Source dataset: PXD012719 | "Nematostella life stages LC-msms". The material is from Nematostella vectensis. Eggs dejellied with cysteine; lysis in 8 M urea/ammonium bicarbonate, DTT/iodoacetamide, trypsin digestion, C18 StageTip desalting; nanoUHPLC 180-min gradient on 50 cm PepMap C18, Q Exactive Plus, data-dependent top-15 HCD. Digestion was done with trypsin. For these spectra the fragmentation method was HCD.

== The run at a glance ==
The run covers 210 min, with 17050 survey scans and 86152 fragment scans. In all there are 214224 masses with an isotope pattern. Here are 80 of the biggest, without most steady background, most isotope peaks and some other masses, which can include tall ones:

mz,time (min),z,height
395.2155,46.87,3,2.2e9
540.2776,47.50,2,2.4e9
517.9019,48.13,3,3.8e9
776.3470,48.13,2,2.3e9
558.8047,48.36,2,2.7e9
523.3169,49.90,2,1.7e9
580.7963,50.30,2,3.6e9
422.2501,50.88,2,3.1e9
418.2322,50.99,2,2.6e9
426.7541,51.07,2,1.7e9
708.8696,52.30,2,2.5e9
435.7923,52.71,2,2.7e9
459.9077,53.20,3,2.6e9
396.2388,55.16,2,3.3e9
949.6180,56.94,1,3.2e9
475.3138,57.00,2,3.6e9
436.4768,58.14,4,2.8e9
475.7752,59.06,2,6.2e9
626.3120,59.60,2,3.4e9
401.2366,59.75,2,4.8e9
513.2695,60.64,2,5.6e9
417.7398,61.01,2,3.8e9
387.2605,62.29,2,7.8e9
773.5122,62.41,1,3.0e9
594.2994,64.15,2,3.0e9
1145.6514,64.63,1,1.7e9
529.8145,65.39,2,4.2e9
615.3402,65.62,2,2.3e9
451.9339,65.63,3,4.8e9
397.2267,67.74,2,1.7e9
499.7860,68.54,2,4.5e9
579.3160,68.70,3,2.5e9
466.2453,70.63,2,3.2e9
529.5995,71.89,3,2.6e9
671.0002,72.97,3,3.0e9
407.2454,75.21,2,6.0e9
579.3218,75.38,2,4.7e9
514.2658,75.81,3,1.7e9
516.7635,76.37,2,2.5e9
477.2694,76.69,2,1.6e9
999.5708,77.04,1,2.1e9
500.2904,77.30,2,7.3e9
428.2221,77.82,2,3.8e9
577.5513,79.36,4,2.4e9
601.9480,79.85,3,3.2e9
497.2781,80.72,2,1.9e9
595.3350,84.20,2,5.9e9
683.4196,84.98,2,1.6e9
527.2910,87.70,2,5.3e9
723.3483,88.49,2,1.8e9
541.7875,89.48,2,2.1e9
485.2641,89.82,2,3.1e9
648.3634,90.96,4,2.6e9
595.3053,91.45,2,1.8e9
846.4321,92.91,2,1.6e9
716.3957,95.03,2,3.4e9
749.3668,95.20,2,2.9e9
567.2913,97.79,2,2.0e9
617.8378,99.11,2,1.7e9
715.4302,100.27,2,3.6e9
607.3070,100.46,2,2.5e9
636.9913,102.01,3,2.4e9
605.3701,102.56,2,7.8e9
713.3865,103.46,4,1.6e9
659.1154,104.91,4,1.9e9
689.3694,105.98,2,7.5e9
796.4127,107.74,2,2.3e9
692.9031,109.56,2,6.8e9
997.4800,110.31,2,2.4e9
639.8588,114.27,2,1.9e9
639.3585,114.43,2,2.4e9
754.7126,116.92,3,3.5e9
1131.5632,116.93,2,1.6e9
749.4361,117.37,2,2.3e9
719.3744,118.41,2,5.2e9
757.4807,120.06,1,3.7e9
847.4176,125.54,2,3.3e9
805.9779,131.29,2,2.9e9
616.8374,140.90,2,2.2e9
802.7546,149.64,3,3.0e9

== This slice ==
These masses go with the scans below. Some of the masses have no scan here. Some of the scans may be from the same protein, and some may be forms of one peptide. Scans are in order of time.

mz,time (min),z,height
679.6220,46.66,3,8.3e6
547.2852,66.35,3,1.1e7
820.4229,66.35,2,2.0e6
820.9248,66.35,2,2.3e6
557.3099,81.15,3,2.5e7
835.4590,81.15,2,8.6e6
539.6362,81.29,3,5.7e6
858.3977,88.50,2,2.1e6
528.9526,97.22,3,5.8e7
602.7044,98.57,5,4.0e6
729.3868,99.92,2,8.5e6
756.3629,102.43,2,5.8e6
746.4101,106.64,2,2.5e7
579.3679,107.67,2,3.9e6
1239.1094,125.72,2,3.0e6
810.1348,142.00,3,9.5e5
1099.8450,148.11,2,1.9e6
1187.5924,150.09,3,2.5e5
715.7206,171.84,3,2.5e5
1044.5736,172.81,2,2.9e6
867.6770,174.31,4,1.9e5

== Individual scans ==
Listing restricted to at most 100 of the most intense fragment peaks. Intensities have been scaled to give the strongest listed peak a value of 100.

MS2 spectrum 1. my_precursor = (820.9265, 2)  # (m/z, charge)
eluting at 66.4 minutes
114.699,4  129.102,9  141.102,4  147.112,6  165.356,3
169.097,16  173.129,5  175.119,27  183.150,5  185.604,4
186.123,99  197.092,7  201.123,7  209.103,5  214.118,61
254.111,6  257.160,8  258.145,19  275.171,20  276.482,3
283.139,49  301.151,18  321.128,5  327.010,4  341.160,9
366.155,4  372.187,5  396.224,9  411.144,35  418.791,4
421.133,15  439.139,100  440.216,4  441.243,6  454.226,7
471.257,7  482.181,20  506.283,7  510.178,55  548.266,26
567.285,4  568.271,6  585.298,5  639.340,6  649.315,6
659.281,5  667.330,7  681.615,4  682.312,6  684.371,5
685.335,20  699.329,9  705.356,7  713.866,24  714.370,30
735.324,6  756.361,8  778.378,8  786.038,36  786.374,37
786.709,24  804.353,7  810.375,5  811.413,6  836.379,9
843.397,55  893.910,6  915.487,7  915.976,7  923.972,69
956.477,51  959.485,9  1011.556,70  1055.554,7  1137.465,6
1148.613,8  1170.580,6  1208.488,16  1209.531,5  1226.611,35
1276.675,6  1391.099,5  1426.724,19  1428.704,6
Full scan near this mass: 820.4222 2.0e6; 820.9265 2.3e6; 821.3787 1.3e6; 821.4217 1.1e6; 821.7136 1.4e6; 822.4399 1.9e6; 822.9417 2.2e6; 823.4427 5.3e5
Putative peptide: NVSLGNVLSAHSADQK with an M+1 precursor
Assignment confidence: almost certain, 99%
Explained peaks: 147.112 [y1+]; 275.171 [y2+]; 548.266 [y5+]; 756.361 [y7+]; 843.397 [y8+]; 956.477 [y9+]; 1055.554 [y10+]; 1226.611 [y12+]; 1426.724 [y14+]; 713.866 [y14++]; 214.118 [b2+]; 301.151 [b3+]; 471.257 [b5+]; 585.298 [b6+]; 684.371 [b7+]; 129.102 [y1-H2O+]; 257.160 [y2-H2O+]; 258.145 [y2-NH3+]; 372.187 [y3-H2O+]; 705.356 [y14-NH3++]; 197.092 [b2-NH3+]; 283.139 [b3-H2O+]; 396.224 [b4-H2O+]; 454.226 [b5-NH3+]; 567.285 [b6-H2O+]; 568.271 [b6-NH3+]; 186.123 [a2+]; 811.413 [prec-H2O++]; 173.129 [internal SL-CO]; 201.123 [internal SL]; 209.103 [internal AH]; 714.370 [y14++ M+1]

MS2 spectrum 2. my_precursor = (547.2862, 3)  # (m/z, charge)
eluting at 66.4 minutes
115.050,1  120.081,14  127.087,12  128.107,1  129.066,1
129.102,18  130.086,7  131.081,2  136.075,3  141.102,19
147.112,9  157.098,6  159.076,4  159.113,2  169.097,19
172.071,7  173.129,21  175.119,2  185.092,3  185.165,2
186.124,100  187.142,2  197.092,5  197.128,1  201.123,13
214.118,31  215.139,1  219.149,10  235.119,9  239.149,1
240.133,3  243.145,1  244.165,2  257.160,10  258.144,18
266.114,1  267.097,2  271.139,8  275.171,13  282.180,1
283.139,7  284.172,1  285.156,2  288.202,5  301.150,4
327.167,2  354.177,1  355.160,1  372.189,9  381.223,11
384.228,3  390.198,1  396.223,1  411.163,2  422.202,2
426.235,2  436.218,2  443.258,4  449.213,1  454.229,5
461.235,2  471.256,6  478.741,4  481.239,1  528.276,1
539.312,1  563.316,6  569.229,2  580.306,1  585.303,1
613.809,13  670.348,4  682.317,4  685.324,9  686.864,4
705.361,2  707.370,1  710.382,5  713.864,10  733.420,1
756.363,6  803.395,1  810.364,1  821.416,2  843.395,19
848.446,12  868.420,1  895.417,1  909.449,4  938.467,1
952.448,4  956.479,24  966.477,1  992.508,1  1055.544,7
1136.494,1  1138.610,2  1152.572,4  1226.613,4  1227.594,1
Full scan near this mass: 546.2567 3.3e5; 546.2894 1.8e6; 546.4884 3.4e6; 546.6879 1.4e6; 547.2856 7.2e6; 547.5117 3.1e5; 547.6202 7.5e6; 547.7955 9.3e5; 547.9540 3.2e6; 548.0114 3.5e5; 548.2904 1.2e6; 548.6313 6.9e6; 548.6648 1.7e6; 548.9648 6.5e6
Putative peptide: NVSLGNVLSAHSADQK
Assignment confidence: almost certain, 99%
Explained peaks: 147.112 [y1+]; 275.171 [y2+]; 390.198 [y3+]; 461.235 [y4+]; 685.324 [y6+]; 756.363 [y7+]; 843.395 [y8+]; 422.202 [y8++]; 956.479 [y9+]; 478.741 [y9++]; 1055.544 [y10+]; 528.276 [y10++]; 1226.613 [y12+]; 613.809 [y12++]; 670.348 [y13++]; 713.864 [y14++]; 214.118 [b2+]; 301.150 [b3+]; 471.256 [b5+]; 585.303 [b6+]; 129.102 [y1-H2O+]; 130.086 [y1-NH3+]; 257.160 [y2-H2O+]; 258.144 [y2-NH3+]; 372.189 [y3-H2O+]; 938.467 [y9-H2O+]; 1152.572 [y11-NH3+]; 705.361 [y14-NH3++]; 197.092 [b2-NH3+]; 283.139 [b3-H2O+]; 396.223 [b4-H2O+]; 454.229 [b5-NH3+]; 186.124 [a2+]; 443.258 [a5+]; 131.081 [internal SA-CO]; 159.076 [internal SA]; 172.071 [internal GN]; 173.129 [internal SL-CO]; 201.123 [internal SL]; 271.139 [internal GNV]; 285.156 [internal LGN]; 411.163 [internal HSAD]

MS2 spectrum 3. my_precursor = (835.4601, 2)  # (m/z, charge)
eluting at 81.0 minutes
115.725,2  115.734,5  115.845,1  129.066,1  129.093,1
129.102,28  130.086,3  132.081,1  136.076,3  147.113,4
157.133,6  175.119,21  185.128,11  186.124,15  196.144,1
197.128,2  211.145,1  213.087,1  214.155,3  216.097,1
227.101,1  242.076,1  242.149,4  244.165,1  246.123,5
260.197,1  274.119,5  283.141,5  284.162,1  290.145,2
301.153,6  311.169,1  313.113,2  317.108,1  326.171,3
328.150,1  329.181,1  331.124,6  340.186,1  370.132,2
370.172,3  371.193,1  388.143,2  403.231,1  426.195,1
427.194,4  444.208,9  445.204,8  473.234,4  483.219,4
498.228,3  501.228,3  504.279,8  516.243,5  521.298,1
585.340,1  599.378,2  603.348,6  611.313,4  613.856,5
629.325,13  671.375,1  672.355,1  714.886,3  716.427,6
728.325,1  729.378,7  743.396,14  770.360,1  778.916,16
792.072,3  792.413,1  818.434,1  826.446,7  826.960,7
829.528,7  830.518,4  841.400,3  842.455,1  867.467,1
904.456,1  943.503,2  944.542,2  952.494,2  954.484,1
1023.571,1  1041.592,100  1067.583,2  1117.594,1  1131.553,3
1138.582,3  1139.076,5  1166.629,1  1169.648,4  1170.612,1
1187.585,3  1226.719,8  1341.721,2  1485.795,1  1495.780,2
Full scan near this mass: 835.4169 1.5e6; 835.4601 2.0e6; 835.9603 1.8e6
Putative peptide: IAGSDGKPDILVTLDR
Assignment confidence: almost certain, 99%
Explained peaks: 175.119 [y1+]; 290.145 [y2+]; 403.231 [y3+]; 504.279 [y4+]; 603.348 [y5+]; 716.427 [y6+]; 829.528 [y7+]; 944.542 [y8+]; 1041.592 [y9+]; 521.298 [y9++]; 585.340 [y10++]; 1226.719 [y11+]; 613.856 [y11++]; 1341.721 [y12+]; 671.375 [y12++]; 714.886 [y13++]; 1485.795 [y14+]; 743.396 [y14++]; 778.916 [y15++]; 185.128 [b2+]; 242.149 [b3+]; 329.181 [b4+]; 444.208 [b5+]; 501.228 [b6+]; 629.325 [b7+]; 841.400 [b9+]; 954.484 [b10+]; 1067.583 [b11+]; 1166.629 [b12+]; 1495.780 [b15+]; 1023.571 [y9-H2O+]; 311.169 [b4-H2O+]; 426.195 [b5-H2O+]; 483.219 [b6-H2O+]; 611.313 [b7-H2O+]; 157.133 [a2+]; 214.155 [a3+]; 473.234 [a6+]; 826.446 [prec-H2O++]; 826.960 [prec-NH3++]; 129.066 [internal AG]; 186.124 [internal GK]; 213.087 [internal PD]; 216.097 [internal AGS]; 301.153 [internal DGK]; 317.108 [internal GSDG]; 326.171 [internal PDI]; 331.124 [internal AGSD]

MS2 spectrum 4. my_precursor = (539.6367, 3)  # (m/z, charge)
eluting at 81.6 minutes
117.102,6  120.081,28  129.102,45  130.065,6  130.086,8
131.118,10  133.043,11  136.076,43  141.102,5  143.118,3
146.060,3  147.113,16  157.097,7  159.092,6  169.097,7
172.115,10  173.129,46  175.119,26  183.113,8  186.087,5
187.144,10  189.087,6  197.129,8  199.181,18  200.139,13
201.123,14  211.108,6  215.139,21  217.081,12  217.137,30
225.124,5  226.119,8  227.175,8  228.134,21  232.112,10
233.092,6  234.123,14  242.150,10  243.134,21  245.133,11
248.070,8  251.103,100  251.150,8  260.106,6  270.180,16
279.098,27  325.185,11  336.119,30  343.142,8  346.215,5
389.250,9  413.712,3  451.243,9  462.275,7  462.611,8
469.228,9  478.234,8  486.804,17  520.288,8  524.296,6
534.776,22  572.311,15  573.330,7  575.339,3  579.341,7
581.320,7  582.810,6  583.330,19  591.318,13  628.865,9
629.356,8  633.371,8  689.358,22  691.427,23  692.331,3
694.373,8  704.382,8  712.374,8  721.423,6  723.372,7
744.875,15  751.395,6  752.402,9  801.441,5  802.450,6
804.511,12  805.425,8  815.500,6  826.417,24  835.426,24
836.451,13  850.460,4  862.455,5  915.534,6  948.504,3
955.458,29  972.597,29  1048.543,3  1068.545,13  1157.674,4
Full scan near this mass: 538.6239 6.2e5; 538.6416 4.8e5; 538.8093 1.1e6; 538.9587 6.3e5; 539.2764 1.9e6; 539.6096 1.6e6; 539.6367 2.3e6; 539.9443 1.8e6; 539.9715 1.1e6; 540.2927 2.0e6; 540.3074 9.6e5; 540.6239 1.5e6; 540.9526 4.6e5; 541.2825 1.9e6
Putative peptide: ISC(+57.02)VGQPAIGAFLRK
Assignment confidence: almost certain, 99%
Explained peaks: 147.113 [y1+]; 691.427 [y6+]; 346.215 [y6++]; 804.511 [y7+]; 972.597 [y9+]; 486.804 [y9++]; 1157.674 [y11+]; 579.341 [y11++]; 752.402 [y14++]; 201.123 [b2+]; 129.102 [y1-H2O+]; 130.086 [y1-NH3+]; 200.139 [y3-NH3++]; 183.113 [b2-H2O+]; 343.142 [b3-H2O+]; 173.129 [a2+]; 242.150 [internal AIG]; 120.081 [imm F]; 133.043 [imm C(cam)]

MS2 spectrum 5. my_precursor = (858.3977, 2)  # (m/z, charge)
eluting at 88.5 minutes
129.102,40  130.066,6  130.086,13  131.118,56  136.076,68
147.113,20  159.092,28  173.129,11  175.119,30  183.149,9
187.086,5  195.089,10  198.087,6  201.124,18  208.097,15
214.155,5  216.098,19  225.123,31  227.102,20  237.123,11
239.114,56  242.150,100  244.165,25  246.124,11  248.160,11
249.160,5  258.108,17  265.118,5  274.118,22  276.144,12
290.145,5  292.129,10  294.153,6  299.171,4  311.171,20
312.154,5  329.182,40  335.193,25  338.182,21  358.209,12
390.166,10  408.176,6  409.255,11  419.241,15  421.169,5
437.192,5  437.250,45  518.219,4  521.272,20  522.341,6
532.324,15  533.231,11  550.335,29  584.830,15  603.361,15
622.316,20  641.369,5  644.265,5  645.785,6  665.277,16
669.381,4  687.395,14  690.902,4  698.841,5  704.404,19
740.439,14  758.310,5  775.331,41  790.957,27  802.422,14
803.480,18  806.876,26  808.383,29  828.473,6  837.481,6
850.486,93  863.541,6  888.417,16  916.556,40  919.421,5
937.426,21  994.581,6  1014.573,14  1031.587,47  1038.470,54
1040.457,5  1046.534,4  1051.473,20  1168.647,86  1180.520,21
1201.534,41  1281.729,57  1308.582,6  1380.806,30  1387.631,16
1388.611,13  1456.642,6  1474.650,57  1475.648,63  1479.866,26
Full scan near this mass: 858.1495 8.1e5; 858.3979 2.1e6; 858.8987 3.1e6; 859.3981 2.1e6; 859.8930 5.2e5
Putative peptide: IQSWYTEGETWSTK
Assignment confidence: almost certain, 99%
Explained peaks: 147.113 [y1+]; 248.160 [y2+]; 335.193 [y3+]; 521.272 [y4+]; 622.316 [y5+]; 808.383 [y7+]; 937.426 [y8+]; 1038.470 [y9+]; 1201.534 [y10+]; 1387.631 [y11+]; 1474.650 [y12+]; 242.150 [b2+]; 329.182 [b3+]; 129.102 [y1-H2O+]; 130.086 [y1-NH3+]; 919.421 [y8-H2O+]; 1456.642 [y12-H2O+]; 225.123 [b2-NH3+]; 311.171 [b3-H2O+]; 312.154 [b3-NH3+]; 214.155 [a2+]; 136.076 [imm Y]; 159.092 [imm W]; 1475.648 [y12+ M+1]

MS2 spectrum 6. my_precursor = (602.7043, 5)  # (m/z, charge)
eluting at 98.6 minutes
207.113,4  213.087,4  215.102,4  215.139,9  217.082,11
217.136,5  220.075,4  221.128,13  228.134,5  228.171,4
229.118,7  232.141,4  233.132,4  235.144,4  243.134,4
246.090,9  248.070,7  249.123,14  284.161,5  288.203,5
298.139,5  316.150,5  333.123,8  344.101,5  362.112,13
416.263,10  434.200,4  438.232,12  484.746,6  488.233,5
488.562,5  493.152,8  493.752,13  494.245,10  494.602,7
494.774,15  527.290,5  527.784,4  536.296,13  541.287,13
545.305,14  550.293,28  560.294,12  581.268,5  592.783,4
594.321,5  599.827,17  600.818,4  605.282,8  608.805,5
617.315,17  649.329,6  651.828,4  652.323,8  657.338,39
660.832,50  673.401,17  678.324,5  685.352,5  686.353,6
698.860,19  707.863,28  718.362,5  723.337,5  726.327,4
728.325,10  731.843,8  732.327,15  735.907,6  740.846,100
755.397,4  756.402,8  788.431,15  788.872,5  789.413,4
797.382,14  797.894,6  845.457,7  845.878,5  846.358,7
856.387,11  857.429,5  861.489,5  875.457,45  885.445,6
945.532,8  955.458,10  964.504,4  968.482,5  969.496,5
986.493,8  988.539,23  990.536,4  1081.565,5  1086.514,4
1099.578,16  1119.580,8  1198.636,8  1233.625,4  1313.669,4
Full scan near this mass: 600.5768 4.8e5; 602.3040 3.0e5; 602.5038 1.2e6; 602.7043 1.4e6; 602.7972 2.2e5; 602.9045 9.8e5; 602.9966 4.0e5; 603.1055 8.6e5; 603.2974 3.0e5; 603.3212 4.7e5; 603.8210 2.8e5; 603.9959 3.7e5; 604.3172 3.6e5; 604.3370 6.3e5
Putative peptide: VKEYHVETIVDTLC(+57.02)SNMLSDKEQLR with an M+2 precursor
Assignment confidence: almost certain, 99%
Explained peaks: 288.203 [y2+]; 416.263 [y3+]; 545.305 [y4+]; 673.401 [y5+]; 788.431 [y6+]; 875.457 [y7+]; 438.232 [y7++]; 988.539 [y8+]; 494.774 [y8++]; 1119.580 [y9+]; 560.294 [y9++]; 1233.625 [y10+]; 617.315 [y10++]; 660.832 [y11++]; 740.846 [y12++]; 797.382 [y13++]; 228.171 [b2+]; 657.338 [b5+]; 756.402 [b6+]; 885.445 [b7+]; 986.493 [b8+]; 493.752 [b8++]; 1099.578 [b9+]; 550.293 [b9++]; 1198.636 [b10+]; 599.827 [b10++]; 1313.669 [b11+]; 707.863 [b12++]; 527.290 [y4-H2O+]; 608.805 [y10-NH3++]; 651.828 [y11-H2O++]; 652.323 [y11-NH3++]; 731.843 [y12-H2O++]; 732.327 [y12-NH3++]; 788.872 [y13-NH3++]; 968.482 [b8-H2O+]; 484.746 [b8-H2O++]; 1081.565 [b9-H2O+]; 541.287 [b9-H2O++]; 698.860 [b12-H2O++]; 755.397 [b13-H2O++]; 215.102 [internal VD]; 215.139 [internal TI]; 217.082 [internal DT]; 220.075 [internal C(+57.02)S-CO]; 229.118 [internal VE]; 246.090 [internal NM]; 248.070 [internal C(+57.02)S]; 298.139 [internal VDT-H2O]; 316.150 [internal VDT]; 333.123 [internal SNM]; 344.101 [internal C(+57.02)SN-H2O]; 362.112 [internal C(+57.02)SN]; 493.152 [internal C(+57.02)SNM]

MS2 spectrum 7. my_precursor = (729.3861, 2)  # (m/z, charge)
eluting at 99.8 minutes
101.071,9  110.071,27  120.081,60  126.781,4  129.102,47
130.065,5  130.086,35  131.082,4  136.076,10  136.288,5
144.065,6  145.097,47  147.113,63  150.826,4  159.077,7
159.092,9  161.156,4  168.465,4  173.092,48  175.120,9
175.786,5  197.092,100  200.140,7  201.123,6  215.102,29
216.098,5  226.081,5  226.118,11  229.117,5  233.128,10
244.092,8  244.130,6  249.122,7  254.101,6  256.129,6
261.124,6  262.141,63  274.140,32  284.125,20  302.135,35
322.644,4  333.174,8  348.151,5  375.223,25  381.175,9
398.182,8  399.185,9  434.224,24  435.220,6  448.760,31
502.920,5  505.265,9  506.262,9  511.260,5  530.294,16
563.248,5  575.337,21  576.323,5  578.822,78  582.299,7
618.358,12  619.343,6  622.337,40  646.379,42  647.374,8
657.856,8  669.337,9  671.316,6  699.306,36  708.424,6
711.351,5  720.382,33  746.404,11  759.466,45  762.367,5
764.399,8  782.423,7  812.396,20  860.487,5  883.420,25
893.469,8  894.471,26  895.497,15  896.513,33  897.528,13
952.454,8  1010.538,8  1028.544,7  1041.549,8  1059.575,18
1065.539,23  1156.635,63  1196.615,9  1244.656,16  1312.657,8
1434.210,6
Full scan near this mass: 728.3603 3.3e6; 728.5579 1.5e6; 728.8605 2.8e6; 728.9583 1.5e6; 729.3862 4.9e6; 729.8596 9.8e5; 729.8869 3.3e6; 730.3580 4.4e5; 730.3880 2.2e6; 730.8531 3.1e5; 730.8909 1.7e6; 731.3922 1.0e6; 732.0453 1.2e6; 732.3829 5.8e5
Putative peptide: (+42.01)-TASPYHIASLLDK
Assignment confidence: almost certain, 99%
Explained peaks: 147.113 [y1+]; 262.141 [y2+]; 375.223 [y3+]; 575.337 [y5+]; 646.379 [y6+]; 759.466 [y7+]; 896.513 [y8+]; 448.760 [y8++]; 1059.575 [y9+]; 530.294 [y9++]; 1156.635 [y10+]; 578.822 [y10++]; 622.337 [y11++]; 657.856 [y12++]; 144.065 [b1+]; 215.102 [b2+]; 302.135 [b3+]; 399.185 [b4+]; 699.306 [b6+]; 812.396 [b7+]; 883.420 [b8+]; 1196.615 [b11+]; 129.102 [y1-H2O+]; 130.086 [y1-NH3+]; 244.130 [y2-H2O+]; 197.092 [b2-H2O+]; 284.125 [b3-H2O+]; 381.175 [b4-H2O+]; 952.454 [b9-H2O+]; 1065.539 [b10-H2O+]; 274.140 [a3+]; 671.316 [a6+]; 720.382 [prec-H2O++]; 131.082 [internal AS-CO]; 159.077 [internal AS]; 201.123 [internal SL]; 229.117 [internal LD]; 233.128 [internal PY-CO]; 256.129 [internal ASP]; 261.124 [internal PY]; 398.182 [internal PYH]; 582.299 [internal PYHIA]; 669.337 [internal PYHIAS]; 110.071 [imm H]; 136.076 [imm Y]

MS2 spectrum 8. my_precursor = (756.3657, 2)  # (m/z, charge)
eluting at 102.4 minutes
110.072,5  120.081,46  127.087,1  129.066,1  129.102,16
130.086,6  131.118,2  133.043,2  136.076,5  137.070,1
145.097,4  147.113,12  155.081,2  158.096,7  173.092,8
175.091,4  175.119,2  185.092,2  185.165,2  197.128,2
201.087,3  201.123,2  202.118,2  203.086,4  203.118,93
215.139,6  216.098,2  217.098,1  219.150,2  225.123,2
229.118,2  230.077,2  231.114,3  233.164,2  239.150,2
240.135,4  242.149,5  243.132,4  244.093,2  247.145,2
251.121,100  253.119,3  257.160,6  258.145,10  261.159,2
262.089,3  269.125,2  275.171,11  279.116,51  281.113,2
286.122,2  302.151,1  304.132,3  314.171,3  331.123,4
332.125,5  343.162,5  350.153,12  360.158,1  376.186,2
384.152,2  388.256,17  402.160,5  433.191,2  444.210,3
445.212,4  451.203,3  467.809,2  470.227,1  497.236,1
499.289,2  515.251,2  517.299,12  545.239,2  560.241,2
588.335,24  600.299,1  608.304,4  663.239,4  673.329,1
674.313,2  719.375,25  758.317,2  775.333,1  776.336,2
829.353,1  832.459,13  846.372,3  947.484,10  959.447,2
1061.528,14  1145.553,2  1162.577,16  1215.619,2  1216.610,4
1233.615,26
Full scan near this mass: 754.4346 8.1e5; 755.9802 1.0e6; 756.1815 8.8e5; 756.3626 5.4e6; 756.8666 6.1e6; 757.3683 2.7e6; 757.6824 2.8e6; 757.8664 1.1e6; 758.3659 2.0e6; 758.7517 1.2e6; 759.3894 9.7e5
Putative peptide: FMATNDLMAELQK
Assignment confidence: almost certain, 99%
Explained peaks: 147.113 [y1+]; 275.171 [y2+]; 388.256 [y3+]; 517.299 [y4+]; 588.335 [y5+]; 719.375 [y6+]; 832.459 [y7+]; 947.484 [y8+]; 1061.528 [y9+]; 1162.577 [y10+]; 1233.615 [y11+]; 279.116 [b2+]; 350.153 [b3+]; 451.203 [b4+]; 129.102 [y1-H2O+]; 130.086 [y1-NH3+]; 257.160 [y2-H2O+]; 258.145 [y2-NH3+]; 499.289 [y4-H2O+]; 1145.553 [y10-NH3+]; 608.304 [y11-H2O++]; 674.313 [y12-NH3++]; 433.191 [b4-H2O+]; 663.239 [b6-NH3+]; 251.121 [a2+]; 145.097 [internal AT-CO]; 155.081 [internal AT-H2O]; 173.092 [internal AT]; 175.091 [internal MA-CO]; 201.087 [internal AE]; 201.123 [internal DL-CO]; 203.086 [internal MA]; 215.139 [internal EL-CO]; 216.098 [internal TN]; 225.123 [internal EL-H2O]; 229.118 [internal DL]; 230.077 [internal ND]; 242.149 [internal LQ]; 243.132 [internal EL]; 286.122 [internal MAT-H2O]; 304.132 [internal MAT]; 314.171 [internal AEL]; 331.123 [internal TND]; 332.125 [internal MAE]; 343.162 [internal NDL]; 360.158 [internal DLM]; 402.160 [internal ATND]; 444.210 [internal TNDL]; 445.212 [internal LMAE]; 120.081 [imm F]

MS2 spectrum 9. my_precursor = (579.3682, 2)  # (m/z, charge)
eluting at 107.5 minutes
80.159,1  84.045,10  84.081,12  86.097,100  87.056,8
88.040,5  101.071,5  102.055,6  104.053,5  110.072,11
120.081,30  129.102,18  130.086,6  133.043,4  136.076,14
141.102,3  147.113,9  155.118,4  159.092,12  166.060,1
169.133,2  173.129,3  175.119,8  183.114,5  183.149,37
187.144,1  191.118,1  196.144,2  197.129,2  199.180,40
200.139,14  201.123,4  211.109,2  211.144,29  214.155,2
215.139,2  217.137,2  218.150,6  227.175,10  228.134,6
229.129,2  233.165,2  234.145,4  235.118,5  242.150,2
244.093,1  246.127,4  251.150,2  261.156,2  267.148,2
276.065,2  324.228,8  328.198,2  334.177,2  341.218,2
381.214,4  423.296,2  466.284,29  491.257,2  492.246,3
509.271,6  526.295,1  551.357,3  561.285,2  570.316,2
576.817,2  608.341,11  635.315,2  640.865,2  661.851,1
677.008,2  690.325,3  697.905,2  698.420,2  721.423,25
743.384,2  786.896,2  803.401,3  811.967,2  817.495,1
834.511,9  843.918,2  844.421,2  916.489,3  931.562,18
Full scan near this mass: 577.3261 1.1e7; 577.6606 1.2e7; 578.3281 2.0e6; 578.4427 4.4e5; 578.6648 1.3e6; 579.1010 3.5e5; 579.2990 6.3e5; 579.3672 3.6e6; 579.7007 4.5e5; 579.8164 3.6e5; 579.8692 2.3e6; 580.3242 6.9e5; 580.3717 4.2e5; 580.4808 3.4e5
Putative peptide: IIPLIVQFSK
Assignment confidence: almost certain, 99%
Explained peaks: 147.113 [y1+]; 234.145 [y2+]; 381.214 [y3+]; 509.271 [y4+]; 608.341 [y5+]; 721.423 [y6+]; 834.511 [y7+]; 931.562 [y8+]; 466.284 [y8++]; 227.175 [b2+]; 324.228 [b3+]; 129.102 [y1-H2O+]; 130.086 [y1-NH3+]; 491.257 [y4-H2O+]; 492.246 [y4-NH3+]; 199.180 [a2+]; 183.149 [internal IP-CO]; 200.139 [internal VQ-CO]; 211.144 [internal IP]; 228.134 [internal VQ]; 341.218 [internal IVQ]; 423.296 [internal PLIV]; 551.357 [internal PLIVQ]; 698.420 [internal PLIVQF]; 84.045 [imm Q-NH3]; 84.081 [imm K-NH3]; 86.097 [imm L/I]; 101.071 [imm Q]; 120.081 [imm F]

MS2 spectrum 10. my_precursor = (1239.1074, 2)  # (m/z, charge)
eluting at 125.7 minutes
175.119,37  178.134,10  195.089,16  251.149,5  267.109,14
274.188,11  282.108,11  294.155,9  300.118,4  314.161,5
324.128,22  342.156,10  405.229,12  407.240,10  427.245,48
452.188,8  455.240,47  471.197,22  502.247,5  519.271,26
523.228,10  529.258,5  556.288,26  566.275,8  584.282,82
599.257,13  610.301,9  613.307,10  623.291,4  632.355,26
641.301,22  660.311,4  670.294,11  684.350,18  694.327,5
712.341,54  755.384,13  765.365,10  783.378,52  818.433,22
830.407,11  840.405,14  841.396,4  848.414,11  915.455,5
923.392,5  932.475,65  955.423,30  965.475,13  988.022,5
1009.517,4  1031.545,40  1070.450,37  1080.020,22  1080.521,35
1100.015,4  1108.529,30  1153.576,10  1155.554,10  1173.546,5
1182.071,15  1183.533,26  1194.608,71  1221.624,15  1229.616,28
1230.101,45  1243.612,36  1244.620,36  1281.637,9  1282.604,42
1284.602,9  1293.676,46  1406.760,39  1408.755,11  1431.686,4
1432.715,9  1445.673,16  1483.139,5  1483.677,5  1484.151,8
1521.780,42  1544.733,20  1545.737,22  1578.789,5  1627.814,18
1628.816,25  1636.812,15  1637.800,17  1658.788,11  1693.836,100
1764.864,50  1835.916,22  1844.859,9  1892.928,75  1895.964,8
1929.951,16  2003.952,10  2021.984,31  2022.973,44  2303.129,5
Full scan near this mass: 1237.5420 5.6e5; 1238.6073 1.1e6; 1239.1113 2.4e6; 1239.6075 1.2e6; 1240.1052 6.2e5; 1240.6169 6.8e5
Putative peptide: IFGHEGAAGDDIVYVNWLNMVR with an M+1 precursor
Assignment confidence: almost certain, 99%
Explained peaks: 175.119 [y1+]; 274.188 [y2+]; 405.229 [y3+]; 519.271 [y4+]; 632.355 [y5+]; 818.433 [y6+]; 932.475 [y7+]; 1031.545 [y8+]; 1194.608 [y9+]; 1293.676 [y10+]; 1406.760 [y11+]; 1521.780 [y12+]; 1636.812 [y13+]; 1693.836 [y14+]; 1764.864 [y15+]; 1835.916 [y16+]; 1892.928 [y17+]; 2021.984 [y18+]; 1080.020 [y19++]; 1108.529 [y20++]; 1182.071 [y21++]; 455.240 [b4+]; 584.282 [b5+]; 641.301 [b6+]; 712.341 [b7+]; 783.378 [b8+]; 840.405 [b9+]; 955.423 [b10+]; 1070.450 [b11+]; 1183.533 [b12+]; 1282.604 [b13+]; 1445.673 [b14+]; 1544.733 [b15+]; 1658.788 [b16+]; 1844.859 [b17+]; 502.247 [y4-NH3+]; 915.455 [y7-NH3+]; 2003.952 [y18-H2O+]; 1100.015 [y20-NH3++]; 1173.546 [y21-NH3++]; 566.275 [b5-H2O+]; 623.291 [b6-H2O+]; 694.327 [b7-H2O+]; 765.365 [b8-H2O+]; 427.245 [a4+]; 556.288 [a5+]; 613.307 [a6+]; 684.350 [a7+]; 755.384 [a8+]; 1230.101 [prec-NH3++]; 195.089 [internal GH]; 267.109 [internal HE]; 324.128 [internal GHE]; 342.156 [internal FGH]; 471.197 [internal FGHE]; 1080.521 [y19++ M+1]; 1545.737 [b15+ M+1]; 2022.973 [y18+ M+1]

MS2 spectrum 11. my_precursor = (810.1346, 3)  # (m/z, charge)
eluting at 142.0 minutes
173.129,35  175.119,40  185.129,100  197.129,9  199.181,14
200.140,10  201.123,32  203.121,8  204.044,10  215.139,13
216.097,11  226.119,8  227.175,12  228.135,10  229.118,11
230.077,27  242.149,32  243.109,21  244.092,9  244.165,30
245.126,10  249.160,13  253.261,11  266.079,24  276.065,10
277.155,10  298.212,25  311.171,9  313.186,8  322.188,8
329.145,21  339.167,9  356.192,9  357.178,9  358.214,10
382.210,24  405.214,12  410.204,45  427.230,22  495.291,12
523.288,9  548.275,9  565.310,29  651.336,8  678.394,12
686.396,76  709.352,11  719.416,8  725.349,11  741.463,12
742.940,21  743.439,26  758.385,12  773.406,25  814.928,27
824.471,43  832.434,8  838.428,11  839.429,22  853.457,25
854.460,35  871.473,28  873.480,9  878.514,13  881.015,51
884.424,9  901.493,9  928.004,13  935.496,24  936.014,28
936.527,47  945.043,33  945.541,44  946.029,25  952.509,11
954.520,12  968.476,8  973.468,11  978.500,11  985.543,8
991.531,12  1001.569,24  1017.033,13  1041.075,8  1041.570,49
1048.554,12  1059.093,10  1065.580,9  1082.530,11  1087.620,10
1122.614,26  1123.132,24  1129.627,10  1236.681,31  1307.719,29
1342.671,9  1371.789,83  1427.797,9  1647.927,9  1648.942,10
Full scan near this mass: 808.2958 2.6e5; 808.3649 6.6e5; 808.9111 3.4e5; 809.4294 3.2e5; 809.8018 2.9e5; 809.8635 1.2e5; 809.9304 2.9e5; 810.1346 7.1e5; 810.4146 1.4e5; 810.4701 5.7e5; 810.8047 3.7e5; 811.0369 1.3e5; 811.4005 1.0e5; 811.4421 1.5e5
Putative peptide: IAAGNLQLYLPFLLKEIEASPK
Assignment confidence: almost certain, 99%
Explained peaks: 244.165 [y2+]; 773.406 [y7+]; 901.493 [y8+]; 1371.789 [y12+]; 686.396 [y12++]; 742.940 [y13++]; 1647.927 [y14+]; 824.471 [y14++]; 881.015 [y15++]; 945.043 [y16++]; 185.129 [b2+]; 313.186 [b4+]; 427.230 [b5+]; 936.527 [y16-NH3++]; 410.204 [b5-NH3+]; 523.288 [b6-NH3+]; 1041.075 [b19-NH3++]; 243.109 [internal AGN]; 356.192 [internal NLQ]; 358.214 [internal LPF]; 405.214 [internal QLY]; 743.439 [y13++ M+1]; 945.541 [y16++ M+1]; 1648.942 [y14+ M+1]

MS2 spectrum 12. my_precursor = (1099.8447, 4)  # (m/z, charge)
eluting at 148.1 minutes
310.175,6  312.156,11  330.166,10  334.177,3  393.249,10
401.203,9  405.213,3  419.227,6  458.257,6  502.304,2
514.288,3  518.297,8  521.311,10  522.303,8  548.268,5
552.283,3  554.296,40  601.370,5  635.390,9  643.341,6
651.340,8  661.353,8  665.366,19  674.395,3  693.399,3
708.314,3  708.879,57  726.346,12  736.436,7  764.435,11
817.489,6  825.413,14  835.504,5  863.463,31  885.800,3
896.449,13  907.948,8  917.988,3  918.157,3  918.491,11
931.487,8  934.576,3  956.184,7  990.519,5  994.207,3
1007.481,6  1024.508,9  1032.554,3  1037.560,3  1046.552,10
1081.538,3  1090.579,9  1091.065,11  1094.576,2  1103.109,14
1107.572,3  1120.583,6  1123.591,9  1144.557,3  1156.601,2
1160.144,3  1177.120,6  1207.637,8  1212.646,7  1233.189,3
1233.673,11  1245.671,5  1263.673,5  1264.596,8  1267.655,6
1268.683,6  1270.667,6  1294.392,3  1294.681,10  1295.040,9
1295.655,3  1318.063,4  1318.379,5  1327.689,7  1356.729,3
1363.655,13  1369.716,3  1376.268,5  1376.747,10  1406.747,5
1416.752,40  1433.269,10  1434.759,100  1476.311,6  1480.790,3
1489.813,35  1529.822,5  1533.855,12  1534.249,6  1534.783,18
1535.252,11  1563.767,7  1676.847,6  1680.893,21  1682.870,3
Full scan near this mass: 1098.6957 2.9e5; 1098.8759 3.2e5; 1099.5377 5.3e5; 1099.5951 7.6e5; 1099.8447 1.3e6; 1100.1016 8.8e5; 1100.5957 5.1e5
Putative peptide: IDTLAFLGSILSQHSPQVFHPHVQVLLPPVVQAVGDPFYK with an M+2 precursor
Assignment confidence: about even, 60%
Alternatives: IDTLAFLGSILSQHSPQ(+0.98)VFHPHVQVLLPPVVQAVGDPFYK with an M+1 precursor (less likely, 10%); IDTLAFLGSILSQHSPQVFHPHVQ(+0.98)VLLPPVVQAVGDPFYK with an M+1 precursor (less likely, 5%); IDTLAFLGSILSQ(+0.98)HSPQVFHPHVQVLLPPVVQAVGDPFYK with an M+1 precursor (less likely, 5%)
Either deamidation, or the instrument picked a heavier isotope.
Explained peaks, assuming the first: 310.175 [y2+]; 554.296 [y4+]; 726.346 [y6+]; 825.413 [y7+]; 896.449 [y8+]; 1024.508 [y9+]; 1416.752 [y13+]; 708.879 [y13++]; 1529.822 [y14+]; 330.166 [b3+]; 514.288 [b5+]; 661.353 [b6+]; 918.491 [b9+]; 1680.893 [b16+]; 918.157 [b25+++]; 1433.269 [b26++]; 1489.813 [b27++]; 1007.481 [y9-NH3+]; 312.156 [b3-H2O+]; 643.341 [b6-H2O+]; 393.249 [internal PPVV]; 401.203 [internal DTLA]; 405.213 [internal FLGS]; 521.311 [internal PPVVQ]; 674.395 [internal PHVQVL]

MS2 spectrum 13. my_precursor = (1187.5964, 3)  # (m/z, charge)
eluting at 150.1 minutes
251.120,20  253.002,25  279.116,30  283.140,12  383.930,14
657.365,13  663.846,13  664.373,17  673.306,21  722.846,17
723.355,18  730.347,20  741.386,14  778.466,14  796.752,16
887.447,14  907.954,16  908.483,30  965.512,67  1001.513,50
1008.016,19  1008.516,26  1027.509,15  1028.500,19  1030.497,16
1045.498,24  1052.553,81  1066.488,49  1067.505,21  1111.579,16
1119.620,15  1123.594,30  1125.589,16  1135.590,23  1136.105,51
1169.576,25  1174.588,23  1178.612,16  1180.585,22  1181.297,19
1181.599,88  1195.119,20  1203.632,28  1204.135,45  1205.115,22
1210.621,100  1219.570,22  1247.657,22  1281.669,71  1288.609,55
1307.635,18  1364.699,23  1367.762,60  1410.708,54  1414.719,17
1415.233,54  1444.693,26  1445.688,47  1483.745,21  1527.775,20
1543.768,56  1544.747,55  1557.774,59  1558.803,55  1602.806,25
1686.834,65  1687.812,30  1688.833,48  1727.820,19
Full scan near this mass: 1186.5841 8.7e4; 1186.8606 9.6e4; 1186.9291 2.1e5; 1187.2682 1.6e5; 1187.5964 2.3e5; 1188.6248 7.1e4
Putative peptide: MFVQSHTTIQDGVVSLKEFEASASGMIASFIAR with an M+3 precursor
Assignment confidence: almost certain, 98%
Explained peaks: 664.373 [y6+]; 965.512 [y9+]; 1052.553 [y10+]; 1123.594 [y11+]; 1210.621 [y12+]; 1281.669 [y13+]; 1410.708 [y14+]; 1557.774 [y15+]; 1686.834 [y16+]; 907.954 [y17++]; 1008.016 [y19++]; 1135.590 [y22++]; 1414.719 [y27++]; 279.116 [b2+]; 730.347 [b6+]; 1045.498 [b9+]; 1288.609 [b11+]; 673.306 [b12++]; 1444.693 [b13+]; 722.846 [b13++]; 1543.768 [b14+]; 1174.588 [b21++]; 1027.509 [b9-H2O+]; 1028.500 [b9-NH3+]; 251.120 [a2+]; 1180.585 [prec-H2O+++]; 1008.516 [y19++ M+1]; 1415.233 [y27++ M+1]; 1445.688 [b13+ M+1]

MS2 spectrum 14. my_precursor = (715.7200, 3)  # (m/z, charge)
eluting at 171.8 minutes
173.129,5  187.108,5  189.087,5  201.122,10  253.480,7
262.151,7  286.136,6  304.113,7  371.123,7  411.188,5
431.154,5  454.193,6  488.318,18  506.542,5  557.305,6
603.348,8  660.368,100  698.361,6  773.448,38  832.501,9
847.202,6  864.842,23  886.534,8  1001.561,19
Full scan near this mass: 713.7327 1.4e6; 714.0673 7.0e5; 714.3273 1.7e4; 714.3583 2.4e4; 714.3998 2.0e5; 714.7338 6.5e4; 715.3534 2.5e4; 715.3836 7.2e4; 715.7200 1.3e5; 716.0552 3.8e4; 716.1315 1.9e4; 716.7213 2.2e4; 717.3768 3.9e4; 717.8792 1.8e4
Putative peptide: STDVSVQLEALDILGDLLSR with an M+1 precursor
Assignment confidence: highly likely, 90%
Explained peaks: 262.151 [y2+]; 488.318 [y4+]; 603.348 [y5+]; 660.368 [y6+]; 773.448 [y7+]; 886.534 [y8+]; 1001.561 [y9+]; 189.087 [b2+]; 304.113 [b3+]; 173.129 [internal LS-CO]; 187.108 [internal VS]; 201.122 [internal LS]

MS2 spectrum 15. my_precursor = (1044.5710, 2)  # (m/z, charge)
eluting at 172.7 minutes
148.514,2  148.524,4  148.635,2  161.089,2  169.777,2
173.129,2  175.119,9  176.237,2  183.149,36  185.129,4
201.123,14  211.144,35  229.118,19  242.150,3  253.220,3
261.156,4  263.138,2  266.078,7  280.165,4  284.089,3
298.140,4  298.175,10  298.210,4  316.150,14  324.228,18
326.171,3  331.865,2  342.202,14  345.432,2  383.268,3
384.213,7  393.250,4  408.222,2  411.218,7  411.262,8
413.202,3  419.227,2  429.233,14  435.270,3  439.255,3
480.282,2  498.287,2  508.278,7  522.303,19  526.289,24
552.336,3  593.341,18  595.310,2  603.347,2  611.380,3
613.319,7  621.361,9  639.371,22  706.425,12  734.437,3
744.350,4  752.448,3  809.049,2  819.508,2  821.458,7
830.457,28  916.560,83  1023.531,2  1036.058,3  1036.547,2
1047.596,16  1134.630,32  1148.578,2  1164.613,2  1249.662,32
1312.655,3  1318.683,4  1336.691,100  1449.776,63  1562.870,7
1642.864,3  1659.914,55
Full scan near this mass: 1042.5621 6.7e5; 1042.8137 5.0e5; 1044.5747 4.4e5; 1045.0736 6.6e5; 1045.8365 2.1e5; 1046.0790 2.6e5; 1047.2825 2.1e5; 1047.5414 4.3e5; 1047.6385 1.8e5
Putative peptide: IDLSPILSDSMPILASFLR
Assignment confidence: almost certain, 99%
Explained peaks: 175.119 [y1+]; 435.270 [y3+]; 522.303 [y4+]; 593.341 [y5+]; 706.425 [y6+]; 819.508 [y7+]; 916.560 [y8+]; 1047.596 [y9+]; 1134.630 [y10+]; 1249.662 [y11+]; 1336.691 [y12+]; 1449.776 [y13+]; 1562.870 [y14+]; 1659.914 [y15+]; 830.457 [y15++]; 229.118 [b2+]; 342.202 [b3+]; 429.233 [b4+]; 526.289 [b5+]; 639.371 [b6+]; 752.448 [b7+]; 1318.683 [y12-H2O+]; 821.458 [y15-H2O++]; 411.218 [b4-H2O+]; 508.278 [b5-H2O+]; 621.361 [b6-H2O+]; 734.437 [b7-H2O+]; 1023.531 [b10-H2O+]; 201.123 [a2+]; 611.380 [a6+]; 1036.058 [prec-NH3++]; 183.149 [internal PI-CO]; 185.129 [internal LA]; 211.144 [internal PI]; 280.165 [internal LSP-H2O]; 298.140 [internal DLS-H2O]; 298.175 [internal LSP]; 298.210 [internal ILA]; 316.150 [internal DLS]; 324.228 [internal PIL]; 411.262 [internal LSPI]; 413.202 [internal DLSP]; 419.227 [internal LASF]; 613.319 [internal PILSDS]

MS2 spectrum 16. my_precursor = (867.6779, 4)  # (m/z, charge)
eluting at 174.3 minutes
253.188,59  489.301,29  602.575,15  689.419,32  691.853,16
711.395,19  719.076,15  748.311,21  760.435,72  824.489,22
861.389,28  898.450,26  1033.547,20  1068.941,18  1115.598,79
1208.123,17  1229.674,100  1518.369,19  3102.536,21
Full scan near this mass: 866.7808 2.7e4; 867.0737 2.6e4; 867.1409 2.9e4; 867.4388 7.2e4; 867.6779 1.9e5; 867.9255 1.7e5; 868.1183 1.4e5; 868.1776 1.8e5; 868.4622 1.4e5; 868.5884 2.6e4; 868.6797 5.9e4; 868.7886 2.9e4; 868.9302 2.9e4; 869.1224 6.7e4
Putative peptide: AISC(+57.02)MGQILC(+57.02)TFGDELQAELPVC(+57.02)LPIFLDR with an M+1 precursor
Assignment confidence: about even, 60%
Explained peaks: 760.435 [y6+]; 1033.547 [y8+]; 1229.674 [y10+]; 748.311 [b7+]; 861.389 [b8+]; 1115.598 [y9-NH3+]

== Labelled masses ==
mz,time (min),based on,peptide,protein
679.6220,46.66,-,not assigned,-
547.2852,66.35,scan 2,NVSLGNVLSAHSADQK,dpp3
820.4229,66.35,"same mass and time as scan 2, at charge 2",NVSLGNVLSAHSADQK,dpp3
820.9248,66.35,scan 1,NVSLGNVLSAHSADQK with an M+1 precursor,dpp3
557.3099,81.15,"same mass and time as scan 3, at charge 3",IAGSDGKPDILVTLDR,dpp3
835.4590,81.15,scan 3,IAGSDGKPDILVTLDR,dpp3
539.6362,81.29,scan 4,ISC(+57.02)VGQPAIGAFLRK,dpp3
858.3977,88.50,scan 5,IQSWYTEGETWSTK,dpp3
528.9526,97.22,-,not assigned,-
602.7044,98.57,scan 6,VKEYHVETIVDTLC(+57.02)SNMLSDKEQLR with an M+2 precursor,Cullin-associated NEDD8-dissociated protein 1 (A7SR99)
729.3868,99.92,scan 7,(+42.01)-TASPYHIASLLDK,Cullin-associated NEDD8-dissociated protein 1 (A7SR99)
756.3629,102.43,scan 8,FMATNDLMAELQK,Cullin-associated NEDD8-dissociated protein 1 (A7SR99)
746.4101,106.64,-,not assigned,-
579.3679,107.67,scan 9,IIPLIVQFSK,Cullin-associated NEDD8-dissociated protein 1 (A7SR99)
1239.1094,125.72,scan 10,IFGHEGAAGDDIVYVNWLNMVR with an M+1 precursor,dpp3
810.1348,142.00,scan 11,IAAGNLQLYLPFLLKEIEASPK,Cullin-associated NEDD8-dissociated protein 1 (A7SR99)
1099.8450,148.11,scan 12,IDTLAFLGSILSQHSPQVFHPHVQVLLPPVVQAVGDPFYK with an M+2 precursor (uncertain),Cullin-associated NEDD8-dissociated protein 1 (A7SR99)
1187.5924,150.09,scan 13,MFVQSHTTIQDGVVSLKEFEASASGMIASFIAR with an M+3 precursor,dpp3
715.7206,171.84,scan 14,STDVSVQLEALDILGDLLSR with an M+1 precursor,Cullin-associated NEDD8-dissociated protein 1 (A7SR99)
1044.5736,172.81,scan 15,IDLSPILSDSMPILASFLR,Cullin-associated NEDD8-dissociated protein 1 (A7SR99)
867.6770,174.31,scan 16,AISC(+57.02)MGQILC(+57.02)TFGDELQAELPVC(+57.02)LPIFLDR with an M+1 precursor (uncertain),"Cullin-associated NEDD8-dissociated protein 1 (A7SR99), if the peptide is right"

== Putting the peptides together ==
- Scans 1, 2, 3, 4, 5, 10 and 13: 6 peptides of Dipeptidyl peptidase 3 (dpp3, A7RZW4). These scans cover residues 417-432, 494-507, 536-557, 601-616, 619-633 and 676-708 of its 729 residues.
- Scans 6, 7, 8, 9, 11, 12, 14 and 15: 8 peptides of Cullin-associated NEDD8-dissociated protein 1 (NEMVEDRAFT_v1g128552, A7SR99). These scans cover residues 2-14, 24-36, 79-103, 143-162, 259-268, 496-535, 644-662 and 889-910 of its 924 residues. Scan 16 may belong here too.